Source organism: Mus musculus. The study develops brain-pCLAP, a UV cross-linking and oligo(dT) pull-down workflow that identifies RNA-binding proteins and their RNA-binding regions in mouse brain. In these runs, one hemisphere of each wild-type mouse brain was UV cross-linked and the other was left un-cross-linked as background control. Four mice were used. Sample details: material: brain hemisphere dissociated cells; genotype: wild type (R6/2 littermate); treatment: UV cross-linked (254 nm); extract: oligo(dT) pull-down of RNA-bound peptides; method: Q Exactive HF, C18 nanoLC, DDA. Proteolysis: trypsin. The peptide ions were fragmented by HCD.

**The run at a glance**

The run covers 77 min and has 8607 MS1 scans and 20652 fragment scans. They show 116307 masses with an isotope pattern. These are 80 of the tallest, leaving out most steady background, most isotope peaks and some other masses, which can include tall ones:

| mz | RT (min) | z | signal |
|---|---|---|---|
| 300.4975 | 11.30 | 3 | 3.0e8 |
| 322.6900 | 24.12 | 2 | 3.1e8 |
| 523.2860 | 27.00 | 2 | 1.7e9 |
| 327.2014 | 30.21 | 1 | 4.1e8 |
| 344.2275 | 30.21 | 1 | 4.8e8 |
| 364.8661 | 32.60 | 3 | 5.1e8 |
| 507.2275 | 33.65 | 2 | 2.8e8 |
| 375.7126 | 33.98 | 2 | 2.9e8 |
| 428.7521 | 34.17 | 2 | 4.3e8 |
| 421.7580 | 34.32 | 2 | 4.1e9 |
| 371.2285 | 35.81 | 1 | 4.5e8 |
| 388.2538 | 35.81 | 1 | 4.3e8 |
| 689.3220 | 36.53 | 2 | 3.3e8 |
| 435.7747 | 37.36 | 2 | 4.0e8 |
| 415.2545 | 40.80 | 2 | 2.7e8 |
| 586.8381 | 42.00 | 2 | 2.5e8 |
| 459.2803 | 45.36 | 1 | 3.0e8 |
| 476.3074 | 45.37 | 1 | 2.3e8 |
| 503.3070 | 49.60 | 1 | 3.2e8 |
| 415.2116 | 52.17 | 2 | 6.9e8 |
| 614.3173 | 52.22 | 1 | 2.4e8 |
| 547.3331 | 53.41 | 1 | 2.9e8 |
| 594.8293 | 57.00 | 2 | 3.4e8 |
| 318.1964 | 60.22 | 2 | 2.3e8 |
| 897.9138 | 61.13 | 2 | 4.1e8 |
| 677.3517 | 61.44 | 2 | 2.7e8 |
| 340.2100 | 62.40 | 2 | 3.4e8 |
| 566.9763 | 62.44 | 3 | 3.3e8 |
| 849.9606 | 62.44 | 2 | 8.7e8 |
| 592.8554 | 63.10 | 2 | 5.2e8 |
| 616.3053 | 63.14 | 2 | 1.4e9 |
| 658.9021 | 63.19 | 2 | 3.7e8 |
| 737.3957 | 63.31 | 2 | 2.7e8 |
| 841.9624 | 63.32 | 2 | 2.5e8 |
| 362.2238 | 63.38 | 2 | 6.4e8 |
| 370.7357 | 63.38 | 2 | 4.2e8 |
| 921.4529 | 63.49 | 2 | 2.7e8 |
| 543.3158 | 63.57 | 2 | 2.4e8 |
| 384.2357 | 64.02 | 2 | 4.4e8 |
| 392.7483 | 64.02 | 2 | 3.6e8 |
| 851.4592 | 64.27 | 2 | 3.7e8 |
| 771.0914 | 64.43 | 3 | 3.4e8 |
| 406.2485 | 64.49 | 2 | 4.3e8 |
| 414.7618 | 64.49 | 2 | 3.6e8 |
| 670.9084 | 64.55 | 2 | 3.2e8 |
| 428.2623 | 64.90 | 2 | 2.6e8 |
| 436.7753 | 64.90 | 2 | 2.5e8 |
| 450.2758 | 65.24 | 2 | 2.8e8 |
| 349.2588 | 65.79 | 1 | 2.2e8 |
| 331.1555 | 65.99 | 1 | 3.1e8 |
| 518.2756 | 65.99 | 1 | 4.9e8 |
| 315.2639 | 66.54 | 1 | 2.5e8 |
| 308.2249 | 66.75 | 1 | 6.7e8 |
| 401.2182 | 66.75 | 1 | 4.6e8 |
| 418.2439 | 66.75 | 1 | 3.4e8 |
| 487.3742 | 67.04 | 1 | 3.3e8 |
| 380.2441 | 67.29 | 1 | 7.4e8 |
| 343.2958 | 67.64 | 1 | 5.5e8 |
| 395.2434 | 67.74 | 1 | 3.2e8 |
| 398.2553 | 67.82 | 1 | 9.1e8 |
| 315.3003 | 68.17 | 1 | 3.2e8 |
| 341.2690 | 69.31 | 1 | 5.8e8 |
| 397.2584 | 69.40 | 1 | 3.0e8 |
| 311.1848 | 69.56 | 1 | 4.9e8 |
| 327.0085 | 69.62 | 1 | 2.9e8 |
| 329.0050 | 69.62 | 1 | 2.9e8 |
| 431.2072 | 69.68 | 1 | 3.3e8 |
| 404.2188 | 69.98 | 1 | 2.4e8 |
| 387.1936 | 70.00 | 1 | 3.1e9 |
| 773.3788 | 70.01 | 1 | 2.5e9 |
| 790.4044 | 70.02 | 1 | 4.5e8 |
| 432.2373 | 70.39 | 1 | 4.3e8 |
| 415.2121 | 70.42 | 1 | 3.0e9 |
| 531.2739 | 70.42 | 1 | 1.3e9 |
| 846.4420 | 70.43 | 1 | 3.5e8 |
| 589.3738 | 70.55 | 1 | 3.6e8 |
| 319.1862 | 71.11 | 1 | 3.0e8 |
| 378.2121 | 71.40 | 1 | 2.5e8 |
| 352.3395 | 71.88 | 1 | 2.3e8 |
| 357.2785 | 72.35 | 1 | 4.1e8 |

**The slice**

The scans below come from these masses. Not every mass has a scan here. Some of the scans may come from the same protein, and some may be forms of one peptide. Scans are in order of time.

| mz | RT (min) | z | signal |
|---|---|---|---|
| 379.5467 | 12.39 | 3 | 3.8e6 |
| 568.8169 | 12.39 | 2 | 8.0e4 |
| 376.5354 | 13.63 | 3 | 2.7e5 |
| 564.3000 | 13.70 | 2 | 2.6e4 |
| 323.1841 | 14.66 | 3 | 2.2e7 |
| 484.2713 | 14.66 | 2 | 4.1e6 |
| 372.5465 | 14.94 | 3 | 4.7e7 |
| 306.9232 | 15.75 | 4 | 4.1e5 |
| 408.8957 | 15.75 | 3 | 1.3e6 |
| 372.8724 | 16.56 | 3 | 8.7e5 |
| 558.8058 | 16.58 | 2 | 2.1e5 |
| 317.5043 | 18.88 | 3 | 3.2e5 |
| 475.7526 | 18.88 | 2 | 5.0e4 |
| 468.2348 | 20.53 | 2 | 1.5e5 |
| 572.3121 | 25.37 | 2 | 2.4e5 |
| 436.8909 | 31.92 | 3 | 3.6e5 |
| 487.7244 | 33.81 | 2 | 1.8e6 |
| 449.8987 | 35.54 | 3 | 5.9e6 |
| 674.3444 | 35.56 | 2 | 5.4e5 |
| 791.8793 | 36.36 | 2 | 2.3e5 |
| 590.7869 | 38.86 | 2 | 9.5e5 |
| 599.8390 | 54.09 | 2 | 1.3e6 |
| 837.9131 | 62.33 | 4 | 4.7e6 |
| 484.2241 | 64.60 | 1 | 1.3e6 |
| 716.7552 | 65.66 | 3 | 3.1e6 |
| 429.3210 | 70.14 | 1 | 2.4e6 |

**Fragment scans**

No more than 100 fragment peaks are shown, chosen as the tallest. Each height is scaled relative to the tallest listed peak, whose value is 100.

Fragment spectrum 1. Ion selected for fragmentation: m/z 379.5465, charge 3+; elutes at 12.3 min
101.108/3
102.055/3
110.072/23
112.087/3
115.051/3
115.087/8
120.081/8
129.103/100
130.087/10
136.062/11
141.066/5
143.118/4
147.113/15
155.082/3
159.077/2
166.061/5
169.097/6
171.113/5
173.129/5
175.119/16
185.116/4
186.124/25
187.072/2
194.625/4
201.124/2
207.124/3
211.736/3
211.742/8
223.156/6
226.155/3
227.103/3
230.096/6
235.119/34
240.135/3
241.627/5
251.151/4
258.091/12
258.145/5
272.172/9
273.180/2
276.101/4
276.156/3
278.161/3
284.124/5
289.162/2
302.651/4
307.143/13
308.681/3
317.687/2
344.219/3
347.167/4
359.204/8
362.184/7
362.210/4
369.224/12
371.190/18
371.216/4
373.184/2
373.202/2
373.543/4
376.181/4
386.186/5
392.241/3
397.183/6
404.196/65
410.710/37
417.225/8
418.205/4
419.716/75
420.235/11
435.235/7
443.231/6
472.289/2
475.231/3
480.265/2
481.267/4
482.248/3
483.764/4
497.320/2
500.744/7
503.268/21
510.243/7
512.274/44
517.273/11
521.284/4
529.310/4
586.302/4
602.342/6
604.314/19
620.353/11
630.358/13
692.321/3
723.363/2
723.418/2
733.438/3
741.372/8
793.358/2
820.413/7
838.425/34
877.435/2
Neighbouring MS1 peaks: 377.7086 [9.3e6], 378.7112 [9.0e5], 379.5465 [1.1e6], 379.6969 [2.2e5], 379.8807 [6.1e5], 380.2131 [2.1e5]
Leading candidate: IGKPHTVPC(cam)K
Est. probability: 99%
Explained peaks:
101.108  imm. K
110.072  imm. H
129.103  y1-H2O+
130.087  y1-NH3+
143.118  a2+
147.113  y1+
171.113  b2+
173.129  int TV-CO
186.124  int GK
201.124  int TV
207.124  int PH-CO
226.155  int KP
230.096  int PC(cam)-CO
235.119  int PH
258.091  int PC(cam)
307.143  y2+
308.681  b6-H2O++
317.687  b6++
362.184  y6-H2O++
371.190  y6++
373.543  prec-H2O+++
386.186  y3-H2O+
404.196  y3+
410.710  y7-H2O++
419.716  y7++
420.235  int GKPH
435.235  int PHTV
483.764  y8++
503.268  y4+
512.274  y9++
586.302  y5-H2O+
604.314  y5+
692.321  int PHTVPC(cam)
723.363  y6-H2O+
733.438  b7+
741.372  y6+
820.413  y7-H2O+
838.425  y7+
Another precursor seems to contribute: RDTHPGEPEKPPR/4 at m/z 379.70, with y1+ 175.119, y2+ 272.172, y3+ 369.224, b3+ 373.184, y4+ 497.320, b4+ 510.243, y6+ 723.418, b7+ 793.358

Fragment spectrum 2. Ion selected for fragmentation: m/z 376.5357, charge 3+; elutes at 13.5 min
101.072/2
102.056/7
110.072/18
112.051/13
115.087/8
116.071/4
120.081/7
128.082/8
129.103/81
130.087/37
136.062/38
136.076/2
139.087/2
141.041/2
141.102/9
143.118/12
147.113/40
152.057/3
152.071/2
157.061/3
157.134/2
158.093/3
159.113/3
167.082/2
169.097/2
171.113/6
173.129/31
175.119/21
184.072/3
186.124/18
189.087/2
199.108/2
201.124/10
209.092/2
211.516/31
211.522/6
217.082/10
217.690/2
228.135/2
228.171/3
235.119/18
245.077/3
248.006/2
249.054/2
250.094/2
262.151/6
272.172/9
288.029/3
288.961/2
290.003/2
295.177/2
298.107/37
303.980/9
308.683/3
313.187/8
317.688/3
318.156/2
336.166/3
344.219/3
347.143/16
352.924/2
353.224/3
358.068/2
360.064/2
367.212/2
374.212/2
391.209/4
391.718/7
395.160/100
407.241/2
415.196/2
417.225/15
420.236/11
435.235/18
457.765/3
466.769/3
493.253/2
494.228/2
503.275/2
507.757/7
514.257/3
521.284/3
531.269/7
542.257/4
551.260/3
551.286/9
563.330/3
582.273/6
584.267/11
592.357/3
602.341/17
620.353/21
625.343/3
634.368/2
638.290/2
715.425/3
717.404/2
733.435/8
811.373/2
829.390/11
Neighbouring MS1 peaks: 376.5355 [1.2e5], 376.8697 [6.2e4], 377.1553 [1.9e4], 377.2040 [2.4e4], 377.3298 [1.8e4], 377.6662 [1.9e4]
Compared with scan 1, the neutral mass is about 9.03 Da lighter. The peaks in common include scan 1's b2+, b6++, b7+ and y1+. Moved by the same mass, divided by the ion's charge: scan 1's y2+ to 298.107, y3+ to 395.160, y4+ to 494.228, y7+ to 829.390, y7++ to 415.196.
Leading candidate: IGKPHTVPC(triox)K
Est. probability: 90%
Explained peaks:
110.072  imm. H
129.103  y1-H2O+
130.087  y1-NH3+
141.102  b3-H2O++
143.118  a2+
147.113  y1+
171.113  b2+
298.107  y2+
308.683  b6-H2O++
317.688  b6++
318.156  int PHT-H2O
336.166  int PHT
395.160  y3+
415.196  y7++
420.236  int GKPH
435.235  int PHTV
494.228  y4+
507.757  y9++
634.368  b6+
715.425  b7-H2O+
733.435  b7+
811.373  y7-H2O+
829.390  y7+

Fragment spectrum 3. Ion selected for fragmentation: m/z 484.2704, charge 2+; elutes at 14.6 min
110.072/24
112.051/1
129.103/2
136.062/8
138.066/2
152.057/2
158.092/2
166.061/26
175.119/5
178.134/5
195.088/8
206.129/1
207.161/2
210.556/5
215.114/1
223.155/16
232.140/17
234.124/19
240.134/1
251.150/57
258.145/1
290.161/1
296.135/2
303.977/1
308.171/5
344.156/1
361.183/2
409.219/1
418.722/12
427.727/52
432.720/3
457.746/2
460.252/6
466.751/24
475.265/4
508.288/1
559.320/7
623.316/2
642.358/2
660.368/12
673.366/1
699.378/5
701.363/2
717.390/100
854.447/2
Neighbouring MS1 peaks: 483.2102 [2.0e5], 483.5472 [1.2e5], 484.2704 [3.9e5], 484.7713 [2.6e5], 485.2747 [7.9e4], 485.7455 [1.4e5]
Leading candidate: LHGTVVEGR
Est. probability: 99%
Explained peaks:
110.072  imm. H
158.092  y1-NH3+
175.119  y1+
195.088  int HG
215.114  y2-NH3+
223.155  a2+
232.140  y2+
240.134  int GTV-H2O
251.150  b2+
258.145  int GTV
290.161  b3-H2O+
296.135  int HGT
308.171  b3+
344.156  y3-NH3+
361.183  y3+
409.219  b4+
418.722  y8-H2O++
427.727  y8++
460.252  y4+
475.265  prec-H2O++
508.288  b5+
559.320  y5+
642.358  y6-H2O+
660.368  y6+
699.378  y7-H2O+
717.390  y7+
854.447  y8+

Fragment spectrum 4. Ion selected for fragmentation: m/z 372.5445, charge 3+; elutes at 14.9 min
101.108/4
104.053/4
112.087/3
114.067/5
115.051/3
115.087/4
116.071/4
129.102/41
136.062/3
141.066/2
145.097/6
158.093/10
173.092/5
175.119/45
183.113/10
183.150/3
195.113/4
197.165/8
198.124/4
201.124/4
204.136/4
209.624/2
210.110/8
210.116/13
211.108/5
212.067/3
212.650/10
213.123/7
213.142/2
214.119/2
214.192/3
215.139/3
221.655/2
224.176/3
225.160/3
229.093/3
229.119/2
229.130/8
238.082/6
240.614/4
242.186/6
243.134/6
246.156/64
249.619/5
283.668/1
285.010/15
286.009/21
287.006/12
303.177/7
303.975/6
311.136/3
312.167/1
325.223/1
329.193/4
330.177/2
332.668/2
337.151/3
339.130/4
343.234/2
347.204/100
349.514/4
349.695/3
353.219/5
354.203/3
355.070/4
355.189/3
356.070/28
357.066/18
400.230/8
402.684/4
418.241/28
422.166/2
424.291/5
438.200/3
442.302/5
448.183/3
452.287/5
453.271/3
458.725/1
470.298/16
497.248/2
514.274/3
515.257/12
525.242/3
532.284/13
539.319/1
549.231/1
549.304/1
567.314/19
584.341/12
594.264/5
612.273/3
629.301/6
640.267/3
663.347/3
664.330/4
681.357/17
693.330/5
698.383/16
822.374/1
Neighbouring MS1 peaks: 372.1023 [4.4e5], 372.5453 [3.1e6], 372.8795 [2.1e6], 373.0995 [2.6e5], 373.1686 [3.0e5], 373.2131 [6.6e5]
Leading candidate: KIEVNNATAR
Est. probability: 99%
Explained peaks:
101.108  a1+
112.087  imm. R-NH3
145.097  int AT-CO
158.093  y1-NH3+
173.092  int AT
175.119  y1+
201.124  int EV-CO
209.624  y4++
211.108  int EV-H2O
214.119  int VN
214.192  a2+
215.139  int IE-CO
224.176  b2-H2O+
225.160  b2-NH3+
229.093  int NN
229.119  int EV
229.130  y2-NH3+
242.186  b2+
243.134  int IE
246.156  y2+
283.668  b5-H2O++
329.193  y3-H2O+
330.177  y3-NH3+
343.234  a3+
347.204  y3+
349.695  b6++
353.219  b3-H2O+
354.203  b3-NH3+
400.230  y4-H2O+
418.241  y4+
442.302  a4+
452.287  b4-H2O+
453.271  b4-NH3+
470.298  b4+
514.274  y5-H2O+
515.257  y5-NH3+
532.284  y5+
567.314  b5-NH3+
584.341  b5+
629.301  y6-NH3+
681.357  b6-NH3+
698.383  b6+

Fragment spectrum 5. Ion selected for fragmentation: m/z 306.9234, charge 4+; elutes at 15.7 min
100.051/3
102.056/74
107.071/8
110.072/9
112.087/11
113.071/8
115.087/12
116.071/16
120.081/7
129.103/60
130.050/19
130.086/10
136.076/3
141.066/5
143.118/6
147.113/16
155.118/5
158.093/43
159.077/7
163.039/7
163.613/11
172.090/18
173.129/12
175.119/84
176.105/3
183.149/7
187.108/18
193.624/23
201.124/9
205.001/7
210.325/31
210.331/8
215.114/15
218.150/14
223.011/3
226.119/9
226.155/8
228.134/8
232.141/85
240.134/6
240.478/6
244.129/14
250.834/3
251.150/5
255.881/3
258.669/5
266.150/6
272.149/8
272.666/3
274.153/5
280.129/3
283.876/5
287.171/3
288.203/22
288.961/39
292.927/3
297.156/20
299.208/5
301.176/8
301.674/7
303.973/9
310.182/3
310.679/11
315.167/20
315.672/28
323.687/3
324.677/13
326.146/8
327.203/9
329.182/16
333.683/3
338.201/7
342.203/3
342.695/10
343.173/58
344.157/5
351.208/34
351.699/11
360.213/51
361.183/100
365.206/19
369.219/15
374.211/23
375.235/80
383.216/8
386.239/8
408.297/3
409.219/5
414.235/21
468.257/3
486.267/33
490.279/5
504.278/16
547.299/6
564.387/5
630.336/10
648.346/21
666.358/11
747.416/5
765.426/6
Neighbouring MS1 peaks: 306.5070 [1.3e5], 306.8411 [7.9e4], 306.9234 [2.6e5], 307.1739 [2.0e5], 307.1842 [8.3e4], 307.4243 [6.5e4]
Against scan 3, the neutral mass is about 257.14 Da heavier. Shared peaks include that scan's y1+, y2+ and y3+. Moved by the same mass: that scan's b4+ to 666.358 (b6+ here), b5+ to 765.426 (b7+ here).
Leading candidate: EKLHGTVVEGR
Est. probability: 99%
Explained peaks:
102.056  a1+
110.072  imm. H
112.087  imm. R-NH3
158.093  y1-NH3+
172.090  y3-H2O++
175.119  y1+
215.114  y2-NH3+
232.141  y2+
240.134  b2-H2O+
274.153  b5-H2O++
324.677  b6-H2O++
333.683  b6++
343.173  y3-H2O+
344.157  y3-NH3+
361.183  y3+
374.211  b7-H2O++
383.216  b7++
409.219  int LHGT
490.279  b4-H2O+
547.299  b5-H2O+
648.346  b6-H2O+
666.358  b6+
747.416  b7-H2O+
765.426  b7+

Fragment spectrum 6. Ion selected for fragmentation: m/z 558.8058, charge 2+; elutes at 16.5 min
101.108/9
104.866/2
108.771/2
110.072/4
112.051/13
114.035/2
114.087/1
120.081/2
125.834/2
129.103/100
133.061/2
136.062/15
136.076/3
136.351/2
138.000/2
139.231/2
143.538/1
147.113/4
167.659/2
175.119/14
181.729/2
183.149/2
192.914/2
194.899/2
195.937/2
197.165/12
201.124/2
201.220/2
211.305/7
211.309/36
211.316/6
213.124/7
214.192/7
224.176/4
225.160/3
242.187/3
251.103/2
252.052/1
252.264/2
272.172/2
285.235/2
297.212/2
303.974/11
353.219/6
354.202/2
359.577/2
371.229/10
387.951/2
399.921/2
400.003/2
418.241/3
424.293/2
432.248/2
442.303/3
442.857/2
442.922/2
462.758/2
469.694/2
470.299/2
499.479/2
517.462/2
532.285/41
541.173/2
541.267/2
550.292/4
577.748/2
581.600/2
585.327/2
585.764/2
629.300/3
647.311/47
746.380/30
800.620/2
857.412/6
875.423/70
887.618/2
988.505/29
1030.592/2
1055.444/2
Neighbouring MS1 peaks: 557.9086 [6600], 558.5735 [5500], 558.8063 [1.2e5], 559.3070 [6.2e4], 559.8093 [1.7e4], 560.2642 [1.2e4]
Relative to scan 4, this peptide measures about 0.99 Da heavier. Recurring here: that scan's b2+, b4+, y1+, y4+ and y5+. Shifted by that mass: that scan's b5+ to 585.327.
Leading candidate: KIEVN(deam)NATAR
Est. probability: 99%
Explained peaks:
101.108  a1+
175.119  y1+
214.192  a2+
224.176  b2-H2O+
225.160  b2-NH3+
242.187  b2+
353.219  b3-H2O+
354.202  b3-NH3+
371.229  b3+
418.241  y4+
442.303  a4+
470.299  b4+
532.285  y5+
550.292  prec-NH3++
585.327  b5+
629.300  y6-H2O+
647.311  y6+
746.380  y7+
857.412  y8-H2O+
875.423  y8+
988.505  y9+

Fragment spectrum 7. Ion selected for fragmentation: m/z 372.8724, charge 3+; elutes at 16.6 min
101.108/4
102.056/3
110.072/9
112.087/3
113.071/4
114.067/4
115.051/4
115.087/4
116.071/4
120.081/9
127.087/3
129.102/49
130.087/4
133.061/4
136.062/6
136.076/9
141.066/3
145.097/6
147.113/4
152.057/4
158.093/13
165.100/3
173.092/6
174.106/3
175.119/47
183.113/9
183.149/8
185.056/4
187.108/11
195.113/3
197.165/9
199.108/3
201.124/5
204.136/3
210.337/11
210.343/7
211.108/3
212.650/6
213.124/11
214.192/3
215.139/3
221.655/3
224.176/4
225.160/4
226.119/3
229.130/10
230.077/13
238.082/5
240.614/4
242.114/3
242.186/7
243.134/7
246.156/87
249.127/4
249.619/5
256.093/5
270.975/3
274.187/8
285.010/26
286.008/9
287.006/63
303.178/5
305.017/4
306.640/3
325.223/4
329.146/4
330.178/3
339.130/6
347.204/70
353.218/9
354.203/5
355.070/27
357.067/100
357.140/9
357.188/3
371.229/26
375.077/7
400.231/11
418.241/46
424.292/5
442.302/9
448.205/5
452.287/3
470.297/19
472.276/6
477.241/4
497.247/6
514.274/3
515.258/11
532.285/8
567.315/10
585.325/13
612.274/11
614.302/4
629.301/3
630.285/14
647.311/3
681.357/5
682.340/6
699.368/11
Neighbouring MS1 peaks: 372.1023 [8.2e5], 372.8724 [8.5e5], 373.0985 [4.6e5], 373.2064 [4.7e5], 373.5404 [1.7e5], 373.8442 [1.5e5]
The same neutral mass as scan 6, at another charge and at about the same time. Shared peaks include that scan's b2+, b3+, b4+, b5+, y1+, y4+, y5+ and y6+.
Leading candidate: KIEVN(deam)NATAR
Est. probability: 99%
Explained peaks:
101.108  a1+
102.056  imm. E
112.087  imm. R-NH3
145.097  int AT-CO
158.093  y1-NH3+
165.100  y3-H2O++
173.092  int AT
174.106  y3++
175.119  y1+
214.192  a2+
215.139  int IE-CO
224.176  b2-H2O+
225.160  b2-NH3+
229.130  y2-NH3+
230.077  int N(deam)N
242.186  b2+
243.134  int IE
246.156  y2+
329.146  int VN(deam)N
330.178  y3-NH3+
347.204  y3+
353.218  b3-H2O+
354.203  b3-NH3+
371.229  b3+
400.231  y4-H2O+
418.241  y4+
442.302  a4+
452.287  b4-H2O+
470.297  b4+
514.274  y5-H2O+
515.258  y5-NH3+
532.285  y5+
567.315  b5-H2O+
585.325  b5+
629.301  y6-H2O+
630.285  y6-NH3+
647.311  y6+
681.357  b6-H2O+
682.340  b6-NH3+
699.368  b6+

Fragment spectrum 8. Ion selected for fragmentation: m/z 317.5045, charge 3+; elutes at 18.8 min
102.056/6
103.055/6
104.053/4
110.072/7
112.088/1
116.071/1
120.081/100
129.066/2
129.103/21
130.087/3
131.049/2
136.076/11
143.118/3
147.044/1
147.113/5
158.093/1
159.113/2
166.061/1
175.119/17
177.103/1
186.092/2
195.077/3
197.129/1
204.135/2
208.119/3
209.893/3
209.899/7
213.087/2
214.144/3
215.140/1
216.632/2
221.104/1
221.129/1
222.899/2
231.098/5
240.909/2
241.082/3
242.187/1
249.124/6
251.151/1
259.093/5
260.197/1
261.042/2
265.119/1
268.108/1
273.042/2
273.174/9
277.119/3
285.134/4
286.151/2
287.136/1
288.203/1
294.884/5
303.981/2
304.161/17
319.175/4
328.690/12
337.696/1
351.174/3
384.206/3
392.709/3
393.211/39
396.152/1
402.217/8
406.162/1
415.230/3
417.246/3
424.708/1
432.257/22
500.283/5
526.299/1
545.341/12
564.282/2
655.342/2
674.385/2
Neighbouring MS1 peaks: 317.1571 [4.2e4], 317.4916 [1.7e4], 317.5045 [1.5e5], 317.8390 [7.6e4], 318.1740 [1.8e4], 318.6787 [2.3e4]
Leading candidate: FEEIKER
Est. probability: 99%
Explained peaks:
102.056  imm. E
112.088  imm. R-NH3
120.081  imm. F
158.093  y1-NH3+
175.119  y1+
208.119  y3-NH3++
216.632  y3++
231.098  int EE-CO
241.082  int EE-H2O
242.187  int IK
249.124  a2+
259.093  int EE
273.174  y4++
277.119  b2+
286.151  y2-H2O+
287.136  y2-NH3+
304.161  y2+
328.690  y5-H2O++
337.696  y5++
393.211  y6-H2O++
402.217  y6++
406.162  b3+
415.230  y3-NH3+
432.257  y3+
545.341  y4+
674.385  y5+

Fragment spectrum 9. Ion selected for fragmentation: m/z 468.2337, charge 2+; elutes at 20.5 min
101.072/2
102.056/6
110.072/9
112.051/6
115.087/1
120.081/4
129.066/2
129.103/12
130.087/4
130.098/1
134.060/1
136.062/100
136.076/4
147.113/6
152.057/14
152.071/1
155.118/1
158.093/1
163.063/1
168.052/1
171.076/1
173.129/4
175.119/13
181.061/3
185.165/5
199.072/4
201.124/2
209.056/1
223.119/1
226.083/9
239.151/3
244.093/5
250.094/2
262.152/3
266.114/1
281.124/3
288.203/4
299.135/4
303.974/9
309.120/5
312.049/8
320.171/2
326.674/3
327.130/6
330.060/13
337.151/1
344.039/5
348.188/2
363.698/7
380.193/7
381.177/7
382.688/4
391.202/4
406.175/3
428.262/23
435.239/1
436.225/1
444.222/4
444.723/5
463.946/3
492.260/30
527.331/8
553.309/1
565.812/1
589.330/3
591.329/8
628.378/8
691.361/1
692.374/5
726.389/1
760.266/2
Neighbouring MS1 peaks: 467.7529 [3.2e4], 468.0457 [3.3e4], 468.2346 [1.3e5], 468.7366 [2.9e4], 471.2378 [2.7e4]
Leading candidate: ENTVGM(ox)LR
Est. probability: 99%
Explained peaks:
102.056  a1+
158.093  y1-NH3+
175.119  y1+
226.083  b2-H2O+
244.093  b2+
288.203  y2+
327.130  b3-H2O+
428.262  y4-CH4SO+
435.239  y3+
492.260  y4+
527.331  y5-CH4SO+
591.329  y5+
628.378  y6-CH4SO+
692.374  y6+

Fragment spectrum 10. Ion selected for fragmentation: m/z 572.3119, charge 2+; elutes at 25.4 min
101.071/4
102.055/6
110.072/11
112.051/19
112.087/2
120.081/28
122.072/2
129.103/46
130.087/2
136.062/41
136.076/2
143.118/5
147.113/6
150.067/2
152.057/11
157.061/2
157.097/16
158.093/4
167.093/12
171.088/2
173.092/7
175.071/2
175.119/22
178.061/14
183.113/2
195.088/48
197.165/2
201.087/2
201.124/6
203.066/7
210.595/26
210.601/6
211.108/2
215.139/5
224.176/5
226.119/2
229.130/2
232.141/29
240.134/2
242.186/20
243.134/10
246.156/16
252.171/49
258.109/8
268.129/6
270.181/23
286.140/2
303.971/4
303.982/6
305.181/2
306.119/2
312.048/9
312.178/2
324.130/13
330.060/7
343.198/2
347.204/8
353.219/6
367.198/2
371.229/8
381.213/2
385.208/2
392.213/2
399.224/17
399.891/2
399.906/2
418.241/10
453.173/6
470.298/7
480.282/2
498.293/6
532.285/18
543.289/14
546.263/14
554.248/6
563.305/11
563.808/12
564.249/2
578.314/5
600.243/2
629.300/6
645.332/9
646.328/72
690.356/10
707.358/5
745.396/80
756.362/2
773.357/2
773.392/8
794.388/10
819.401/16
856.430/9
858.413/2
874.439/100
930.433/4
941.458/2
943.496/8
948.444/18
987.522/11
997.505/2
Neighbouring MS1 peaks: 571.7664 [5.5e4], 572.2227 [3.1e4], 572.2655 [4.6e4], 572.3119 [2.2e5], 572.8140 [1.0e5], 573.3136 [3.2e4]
Against scan 4, this peptide measures about 28.00 Da heavier. Shared peaks include scan 4's y1+, y2+, y3+, y4+ and y5+. Moved by the same mass: scan 4's b2+ to 270.181, b4+ to 498.293.
Leading candidate: (fo)-KIEVNNATAR
Est. probability: 85%
Other possibilities: anything else (15%)
Explained peaks:
102.055  imm. E
112.087  imm. R-NH3
129.103  a1+
157.097  b1+
158.093  y1-NH3+
173.092  int AT
175.119  y1+
215.139  int IE-CO
229.130  y2-NH3+
242.186  a2+
243.134  int IE
246.156  y2+
252.171  b2-H2O+
270.181  b2+
347.204  y3+
371.229  a3+
381.213  b3-H2O+
399.224  b3+
418.241  y4+
470.298  a4+
480.282  b4-H2O+
498.293  b4+
532.285  y5+
563.305  prec-H2O++
563.808  prec-H2O++ 13C
629.300  y6-NH3+
646.328  y6+
745.396  y7+
856.430  y8-H2O+
874.439  y8+
987.522  y9+

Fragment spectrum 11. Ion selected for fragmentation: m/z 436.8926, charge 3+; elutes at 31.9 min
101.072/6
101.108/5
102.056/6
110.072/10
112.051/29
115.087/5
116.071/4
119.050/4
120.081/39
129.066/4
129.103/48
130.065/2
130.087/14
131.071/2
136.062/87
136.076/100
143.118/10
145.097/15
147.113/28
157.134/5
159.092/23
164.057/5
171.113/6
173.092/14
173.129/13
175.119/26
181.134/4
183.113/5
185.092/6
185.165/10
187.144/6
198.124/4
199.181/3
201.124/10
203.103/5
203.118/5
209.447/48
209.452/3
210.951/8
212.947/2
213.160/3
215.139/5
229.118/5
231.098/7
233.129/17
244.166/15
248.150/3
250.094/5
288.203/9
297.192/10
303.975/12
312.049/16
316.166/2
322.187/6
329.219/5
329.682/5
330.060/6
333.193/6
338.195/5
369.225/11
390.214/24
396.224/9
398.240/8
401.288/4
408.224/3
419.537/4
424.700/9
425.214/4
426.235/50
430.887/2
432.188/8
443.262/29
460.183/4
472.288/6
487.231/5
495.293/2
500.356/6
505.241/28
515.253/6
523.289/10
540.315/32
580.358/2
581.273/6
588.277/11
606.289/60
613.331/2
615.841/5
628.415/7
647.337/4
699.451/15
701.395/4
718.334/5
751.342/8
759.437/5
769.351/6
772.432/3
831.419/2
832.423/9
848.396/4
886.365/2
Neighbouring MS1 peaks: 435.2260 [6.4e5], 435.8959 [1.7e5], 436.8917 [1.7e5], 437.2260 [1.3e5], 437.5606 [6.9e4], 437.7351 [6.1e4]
Leading candidate: KTVNPYTN(deam)GWK
Est. probability: 99%
Explained peaks:
101.108  a1+
129.103  y1-H2O+
130.087  y1-NH3+
136.076  imm. Y
147.113  y1+
159.092  imm. W
316.166  y2-NH3+
329.219  b3+
333.193  y2+
390.214  y3+
424.700  y7-H2O++
426.235  b4-NH3+
430.887  prec-H2O+++
443.262  b4+
460.183  int TN(deam)GW
487.231  y4-H2O+
505.241  y4+
523.289  b5-NH3+
540.315  b5+
588.277  y5-H2O+
606.289  y5+
751.342  y6-H2O+
769.351  y6+
848.396  y7-H2O+

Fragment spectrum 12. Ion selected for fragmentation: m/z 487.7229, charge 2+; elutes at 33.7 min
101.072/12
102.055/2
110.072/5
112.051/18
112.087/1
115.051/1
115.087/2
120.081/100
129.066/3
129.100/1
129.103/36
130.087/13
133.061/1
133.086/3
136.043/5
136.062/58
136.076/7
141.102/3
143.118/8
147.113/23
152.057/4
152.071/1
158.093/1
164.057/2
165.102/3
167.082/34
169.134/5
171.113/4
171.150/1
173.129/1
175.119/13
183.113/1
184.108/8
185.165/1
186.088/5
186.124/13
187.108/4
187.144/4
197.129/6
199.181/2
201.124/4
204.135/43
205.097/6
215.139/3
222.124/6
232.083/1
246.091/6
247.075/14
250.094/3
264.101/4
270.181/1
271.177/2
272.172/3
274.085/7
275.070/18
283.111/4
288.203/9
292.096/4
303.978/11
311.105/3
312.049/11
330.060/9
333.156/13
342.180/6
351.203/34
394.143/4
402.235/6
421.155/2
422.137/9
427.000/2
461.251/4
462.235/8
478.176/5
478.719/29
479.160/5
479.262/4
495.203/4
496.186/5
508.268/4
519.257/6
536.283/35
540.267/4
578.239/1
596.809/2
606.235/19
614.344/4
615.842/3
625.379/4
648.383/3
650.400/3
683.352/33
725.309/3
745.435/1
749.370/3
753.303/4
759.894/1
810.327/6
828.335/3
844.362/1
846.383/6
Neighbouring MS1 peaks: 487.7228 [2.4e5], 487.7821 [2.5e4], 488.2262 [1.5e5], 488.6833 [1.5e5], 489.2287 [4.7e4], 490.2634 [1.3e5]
Leading candidate: QM(diox)FGQFGK
Est. probability: 90%
Explained peaks:
101.072  a1+
120.081  imm. F
129.103  y1-H2O+
130.087  y1-NH3+
147.113  y1+
158.093  int GQ-CO
186.088  int GQ
186.124  y2-H2O+
187.108  y2-NH3+
204.135  y2+
205.097  int FG
264.101  a2+
274.085  b2-H2O+
275.070  b2-NH3+
283.111  int M(diox)F-CO
292.096  b2+
311.105  int M(diox)F
333.156  int FGQ
342.180  y6++
351.203  y3+
421.155  b3-H2O+
422.137  b3-NH3+
461.251  y4-H2O+
462.235  y4-NH3+
478.176  b4-H2O+
478.719  prec-H2O++
479.160  b4-NH3+
479.262  y4+
496.186  b4+
519.257  y5-NH3+
536.283  y5+
606.235  b5-H2O+
683.352  y6+
753.303  b6-H2O+
810.327  b7-H2O+
828.335  b7+
846.383  y7+

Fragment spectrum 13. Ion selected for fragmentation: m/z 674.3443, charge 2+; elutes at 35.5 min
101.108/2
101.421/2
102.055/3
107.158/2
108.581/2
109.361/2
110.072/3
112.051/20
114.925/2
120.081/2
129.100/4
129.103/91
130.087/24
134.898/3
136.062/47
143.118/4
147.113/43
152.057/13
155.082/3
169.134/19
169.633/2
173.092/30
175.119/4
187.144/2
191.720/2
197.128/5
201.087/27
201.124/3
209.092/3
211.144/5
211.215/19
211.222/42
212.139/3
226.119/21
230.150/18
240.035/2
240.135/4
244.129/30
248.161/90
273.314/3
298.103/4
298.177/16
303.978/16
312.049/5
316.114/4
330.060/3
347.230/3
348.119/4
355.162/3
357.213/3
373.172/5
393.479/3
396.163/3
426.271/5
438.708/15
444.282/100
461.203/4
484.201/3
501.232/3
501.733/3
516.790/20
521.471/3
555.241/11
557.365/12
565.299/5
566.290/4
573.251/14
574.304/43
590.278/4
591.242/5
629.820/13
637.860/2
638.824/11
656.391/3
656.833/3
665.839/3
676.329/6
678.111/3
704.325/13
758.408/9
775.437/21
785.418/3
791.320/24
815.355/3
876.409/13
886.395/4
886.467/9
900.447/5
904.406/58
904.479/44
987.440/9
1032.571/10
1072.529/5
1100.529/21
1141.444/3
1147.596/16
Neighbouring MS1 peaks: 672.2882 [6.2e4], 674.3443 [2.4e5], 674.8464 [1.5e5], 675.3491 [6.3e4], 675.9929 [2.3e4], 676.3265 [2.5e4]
Leading candidate: AEDKEW(diox)IPVTK
Est. probability: 90%
Explained peaks:
101.108  imm. K
102.055  imm. E
129.103  y1-H2O+
130.087  y1-NH3+
147.113  y1+
169.134  int PV-CO
173.092  a2+
197.128  int PV
201.087  b2+
201.124  int VT
211.144  int IP
230.150  y2-H2O+
244.129  int DK
248.161  y2+
298.103  b3-H2O+
298.177  int PVT
316.114  b3+
347.230  y3+
348.119  int EW(diox)
355.162  int EDK-H2O
373.172  int EDK
396.163  b6++
426.271  y4-H2O+
444.282  y4+
461.203  int EW(diox)I
501.232  b8++
501.733  b8++ 13C
516.790  y8++
555.241  b5-H2O+
557.365  y5+
565.299  y9-H2O++
573.251  b5+
574.304  y9++
591.242  int DKEW(diox)
629.820  y10-H2O++
638.824  y10++
758.408  y6-NH3+
775.437  y6+
791.320  b6+
876.409  a7+
886.395  b7-H2O+
886.467  y7-H2O+
904.406  b7+
904.479  y7+
1032.571  y8+
1072.529  a9+
1100.529  b9+
1147.596  y9+

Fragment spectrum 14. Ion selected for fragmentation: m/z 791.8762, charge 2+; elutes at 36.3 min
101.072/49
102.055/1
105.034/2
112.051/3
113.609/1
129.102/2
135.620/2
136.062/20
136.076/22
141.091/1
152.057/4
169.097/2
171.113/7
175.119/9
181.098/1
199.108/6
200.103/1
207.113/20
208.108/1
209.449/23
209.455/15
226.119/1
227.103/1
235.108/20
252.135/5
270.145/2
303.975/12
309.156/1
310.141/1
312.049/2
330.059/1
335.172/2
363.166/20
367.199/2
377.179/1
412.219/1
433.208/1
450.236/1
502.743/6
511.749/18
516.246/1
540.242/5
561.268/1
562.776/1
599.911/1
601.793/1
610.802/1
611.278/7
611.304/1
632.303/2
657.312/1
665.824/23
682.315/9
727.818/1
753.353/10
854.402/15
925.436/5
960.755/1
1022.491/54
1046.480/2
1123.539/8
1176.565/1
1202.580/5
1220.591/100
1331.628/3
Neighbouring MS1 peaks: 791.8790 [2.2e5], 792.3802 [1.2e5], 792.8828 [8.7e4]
Leading candidate: YAQPTPATAAAYSDR
Est. probability: 99%
Explained peaks:
101.072  imm. Q
136.076  imm. Y
169.097  int PA
171.113  int PT-CO
175.119  y1+
181.098  int PT-H2O
199.108  int PT
200.103  int AQ
207.113  a2+
226.119  int QP
235.108  b2+
252.135  int TPA-H2O
270.145  int TPA
335.172  a3+
363.166  b3+
367.199  int PTPA
377.179  y3+
412.219  int PATAA
502.743  y10-H2O++
511.749  y10++
540.242  y4+
561.268  b5+
601.793  y12-H2O++
610.802  y12++
611.278  y5+
611.304  y12++ 13C
665.824  y13-H2O++
682.315  y6+
753.353  y7+
854.402  y8+
925.436  y9+
1022.491  y10+
1123.539  y11+
1202.580  y12-H2O+
1220.591  y12+
1331.628  y13-NH3+

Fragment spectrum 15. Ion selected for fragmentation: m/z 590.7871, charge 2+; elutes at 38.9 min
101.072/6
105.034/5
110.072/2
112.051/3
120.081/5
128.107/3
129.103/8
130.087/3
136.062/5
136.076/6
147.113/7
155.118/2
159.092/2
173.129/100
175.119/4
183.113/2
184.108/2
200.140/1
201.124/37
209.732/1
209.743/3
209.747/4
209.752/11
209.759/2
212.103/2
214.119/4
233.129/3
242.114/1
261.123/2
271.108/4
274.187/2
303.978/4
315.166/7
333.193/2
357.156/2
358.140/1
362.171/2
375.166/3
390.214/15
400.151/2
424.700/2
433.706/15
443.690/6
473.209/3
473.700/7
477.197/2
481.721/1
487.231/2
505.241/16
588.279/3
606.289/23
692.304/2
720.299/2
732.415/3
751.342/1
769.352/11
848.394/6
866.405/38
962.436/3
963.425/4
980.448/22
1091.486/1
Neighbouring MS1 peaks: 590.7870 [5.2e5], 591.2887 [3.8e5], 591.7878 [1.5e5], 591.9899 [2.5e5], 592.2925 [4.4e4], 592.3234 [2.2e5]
Relative to scan 11, this peptide measures about 128.10 Da lighter. The peaks in common include that scan's y1+, y2+, y3+, y4+, y5+ and y6+. Moved by the same mass: that scan's b3+ to 201.124 (b2+ here), b4+ to 315.166 (b3+ here).
Leading candidate: TVNPYTN(deam)GWK
Est. probability: 99%
Explained peaks:
129.103  y1-H2O+
130.087  y1-NH3+
136.076  imm. Y
147.113  y1+
159.092  imm. W
173.129  a2+
183.113  b2-H2O+
184.108  int NP-CO
201.124  b2+
212.103  int NP
214.119  int VN
233.129  int PY-CO
261.123  int PY
315.166  b3+
333.193  y2+
362.171  int PYT
375.166  int NPY
390.214  y3+
424.700  y7-H2O++
433.706  y7++
477.197  int PYTN(deam)
481.721  y8-H2O++
487.231  y4-H2O+
505.241  y4+
588.279  y5-H2O+
606.289  y5+
720.299  int PYTN(deam)GW
751.342  y6-H2O+
769.352  y6+
866.405  y7+
962.436  y8-H2O+
963.425  y8-NH3+
980.448  y8+

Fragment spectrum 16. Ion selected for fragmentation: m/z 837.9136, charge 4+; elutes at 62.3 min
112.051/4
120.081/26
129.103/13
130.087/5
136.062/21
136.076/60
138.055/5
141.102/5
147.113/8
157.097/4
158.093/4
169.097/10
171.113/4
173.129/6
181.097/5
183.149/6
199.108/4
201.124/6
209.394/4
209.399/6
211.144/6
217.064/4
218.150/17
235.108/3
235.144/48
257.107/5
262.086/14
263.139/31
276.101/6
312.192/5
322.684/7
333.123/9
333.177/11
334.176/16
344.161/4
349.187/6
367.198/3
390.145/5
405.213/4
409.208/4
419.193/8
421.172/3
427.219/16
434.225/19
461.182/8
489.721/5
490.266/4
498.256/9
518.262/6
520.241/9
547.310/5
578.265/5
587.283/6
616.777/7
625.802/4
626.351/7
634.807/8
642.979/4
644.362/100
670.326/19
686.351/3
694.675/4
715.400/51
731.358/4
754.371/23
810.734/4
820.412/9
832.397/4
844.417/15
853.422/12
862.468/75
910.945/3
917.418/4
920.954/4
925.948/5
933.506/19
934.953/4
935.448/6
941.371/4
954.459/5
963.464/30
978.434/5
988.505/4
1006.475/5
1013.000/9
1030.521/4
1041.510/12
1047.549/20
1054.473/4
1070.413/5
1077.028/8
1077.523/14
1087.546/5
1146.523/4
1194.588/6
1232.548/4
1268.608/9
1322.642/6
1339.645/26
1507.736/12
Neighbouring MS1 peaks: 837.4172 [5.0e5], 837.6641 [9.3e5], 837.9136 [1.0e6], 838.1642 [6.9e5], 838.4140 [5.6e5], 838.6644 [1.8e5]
Leading candidate: VYAADPYHHTLAPAPTYGVGAM(ox)NAFAPLTDAK isolated at M+2
Est. probability: 99%
Explained peaks:
120.081  imm. F
129.103  y1-H2O+
130.087  y1-NH3+
136.076  imm. Y
141.102  int AP-CO
147.113  y1+
157.097  int GV
169.097  int AP
171.113  int PT-CO
181.097  int PT-H2O
183.149  int PL-CO
199.108  int PT
201.124  y2-NH3+
211.144  int PL
218.150  y2+
235.108  int YA
235.144  a2+
262.086  int M(ox)N
263.139  b2+
276.101  int GAM(ox)
312.192  int PLT
322.684  y6++
333.123  int AM(ox)N
333.177  y3+
334.176  b3+
367.198  int PAPT
390.145  int GAM(ox)N
405.213  b4+
419.193  int PTYG
421.172  int YAAD
427.219  int PLTD
434.225  y4+
498.256  int PLTDA
518.262  int PTYGV
520.241  b5+
547.310  y5+
578.265  b10++
587.283  int PAPTYG
625.802  b11-H2O++
626.351  y6-H2O+
634.807  b11++
644.362  y6+
670.326  b12++
694.675  b20+++
715.400  y7+
731.358  y15-NH3++
754.371  b14++
844.417  b16-H2O++
853.422  b16++
862.468  y8+
917.418  b8+
925.948  b17-H2O++
933.506  y9+
934.953  b17++
935.448  b17++ 13C
954.459  b18-H2O++
963.464  b18++
1013.000  b19++
1030.521  y10-NH3+
1041.510  b20++
1047.549  y10+
1054.473  b9+
1077.028  b21++
1077.523  b21++ 13C
1087.546  y22-H2O++
1194.588  y11+
1268.608  b11+
1322.642  y13+
1339.645  b12+
1507.736  b14+

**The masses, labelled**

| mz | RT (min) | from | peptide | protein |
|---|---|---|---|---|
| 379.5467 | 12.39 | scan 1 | IGKPHTVPC(cam)K | Rps2 |
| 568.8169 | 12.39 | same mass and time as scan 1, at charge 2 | IGKPHTVPC(cam)K | Rps2 |
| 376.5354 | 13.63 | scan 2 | IGKPHTVPC(triox)K | Rps2 |
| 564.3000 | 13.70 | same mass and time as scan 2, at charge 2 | IGKPHTVPC(triox)K | Rps2 |
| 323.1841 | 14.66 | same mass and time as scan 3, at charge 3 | LHGTVVEGR | Rbfox1 (or a close relative) |
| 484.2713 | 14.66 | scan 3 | LHGTVVEGR | Rbfox1 (or a close relative) |
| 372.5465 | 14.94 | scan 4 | KIEVNNATAR | Rbfox1 (or a close relative) |
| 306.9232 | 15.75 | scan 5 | EKLHGTVVEGR | Rbfox1 (or a close relative) |
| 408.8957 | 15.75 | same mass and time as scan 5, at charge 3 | EKLHGTVVEGR | Rbfox1 (or a close relative) |
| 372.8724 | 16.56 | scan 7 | KIEVN(deam)NATAR | Rbfox1 (or a close relative) |
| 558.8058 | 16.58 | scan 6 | KIEVN(deam)NATAR | Rbfox1 (or a close relative) |
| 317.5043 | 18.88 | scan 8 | FEEIKER | Cadps |
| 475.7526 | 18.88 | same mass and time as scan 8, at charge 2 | FEEIKER | Cadps |
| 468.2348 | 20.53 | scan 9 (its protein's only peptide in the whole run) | ENTVGM(ox)LR | Eif4g3 (rests on one peptide) |
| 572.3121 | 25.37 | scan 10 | (fo)-KIEVNNATAR | Rbfox1 (or a close relative) |
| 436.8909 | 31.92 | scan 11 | KTVNPYTN(deam)GWK | Rbfox1 |
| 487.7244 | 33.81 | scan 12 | QM(diox)FGQFGK | Rbfox1 (or a close relative) |
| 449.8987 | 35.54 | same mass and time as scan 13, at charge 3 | AEDKEW(diox)IPVTK | Rps2 |
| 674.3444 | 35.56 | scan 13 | AEDKEW(diox)IPVTK | Rps2 |
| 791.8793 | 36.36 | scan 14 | YAQPTPATAAAYSDR | a variant or close relative of Rbfox1 |
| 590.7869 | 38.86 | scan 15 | TVNPYTN(deam)GWK | Rbfox1 |
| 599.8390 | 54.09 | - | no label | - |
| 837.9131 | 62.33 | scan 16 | VYAADPYHHTLAPAPTYGVGAM(ox)NAFAPLTDAK isolated at M+2 | Rbfox1 |
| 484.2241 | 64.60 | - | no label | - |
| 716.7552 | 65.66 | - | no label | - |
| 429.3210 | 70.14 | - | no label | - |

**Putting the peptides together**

- Scans 1, 2 and 13: 2 peptides of Small ribosomal subunit protein uS5 (Rps2, P25444). These scans cover residues 55-65 and 174-183 of its 293 residues.
- Scans 3, 4, 5, 6, 7, 10, 11, 12, 14, 15 and 16: 8 peptides of RNA binding protein fox-1 homolog 1 (Rbfox1, Q9JJ43) or of its close relatives.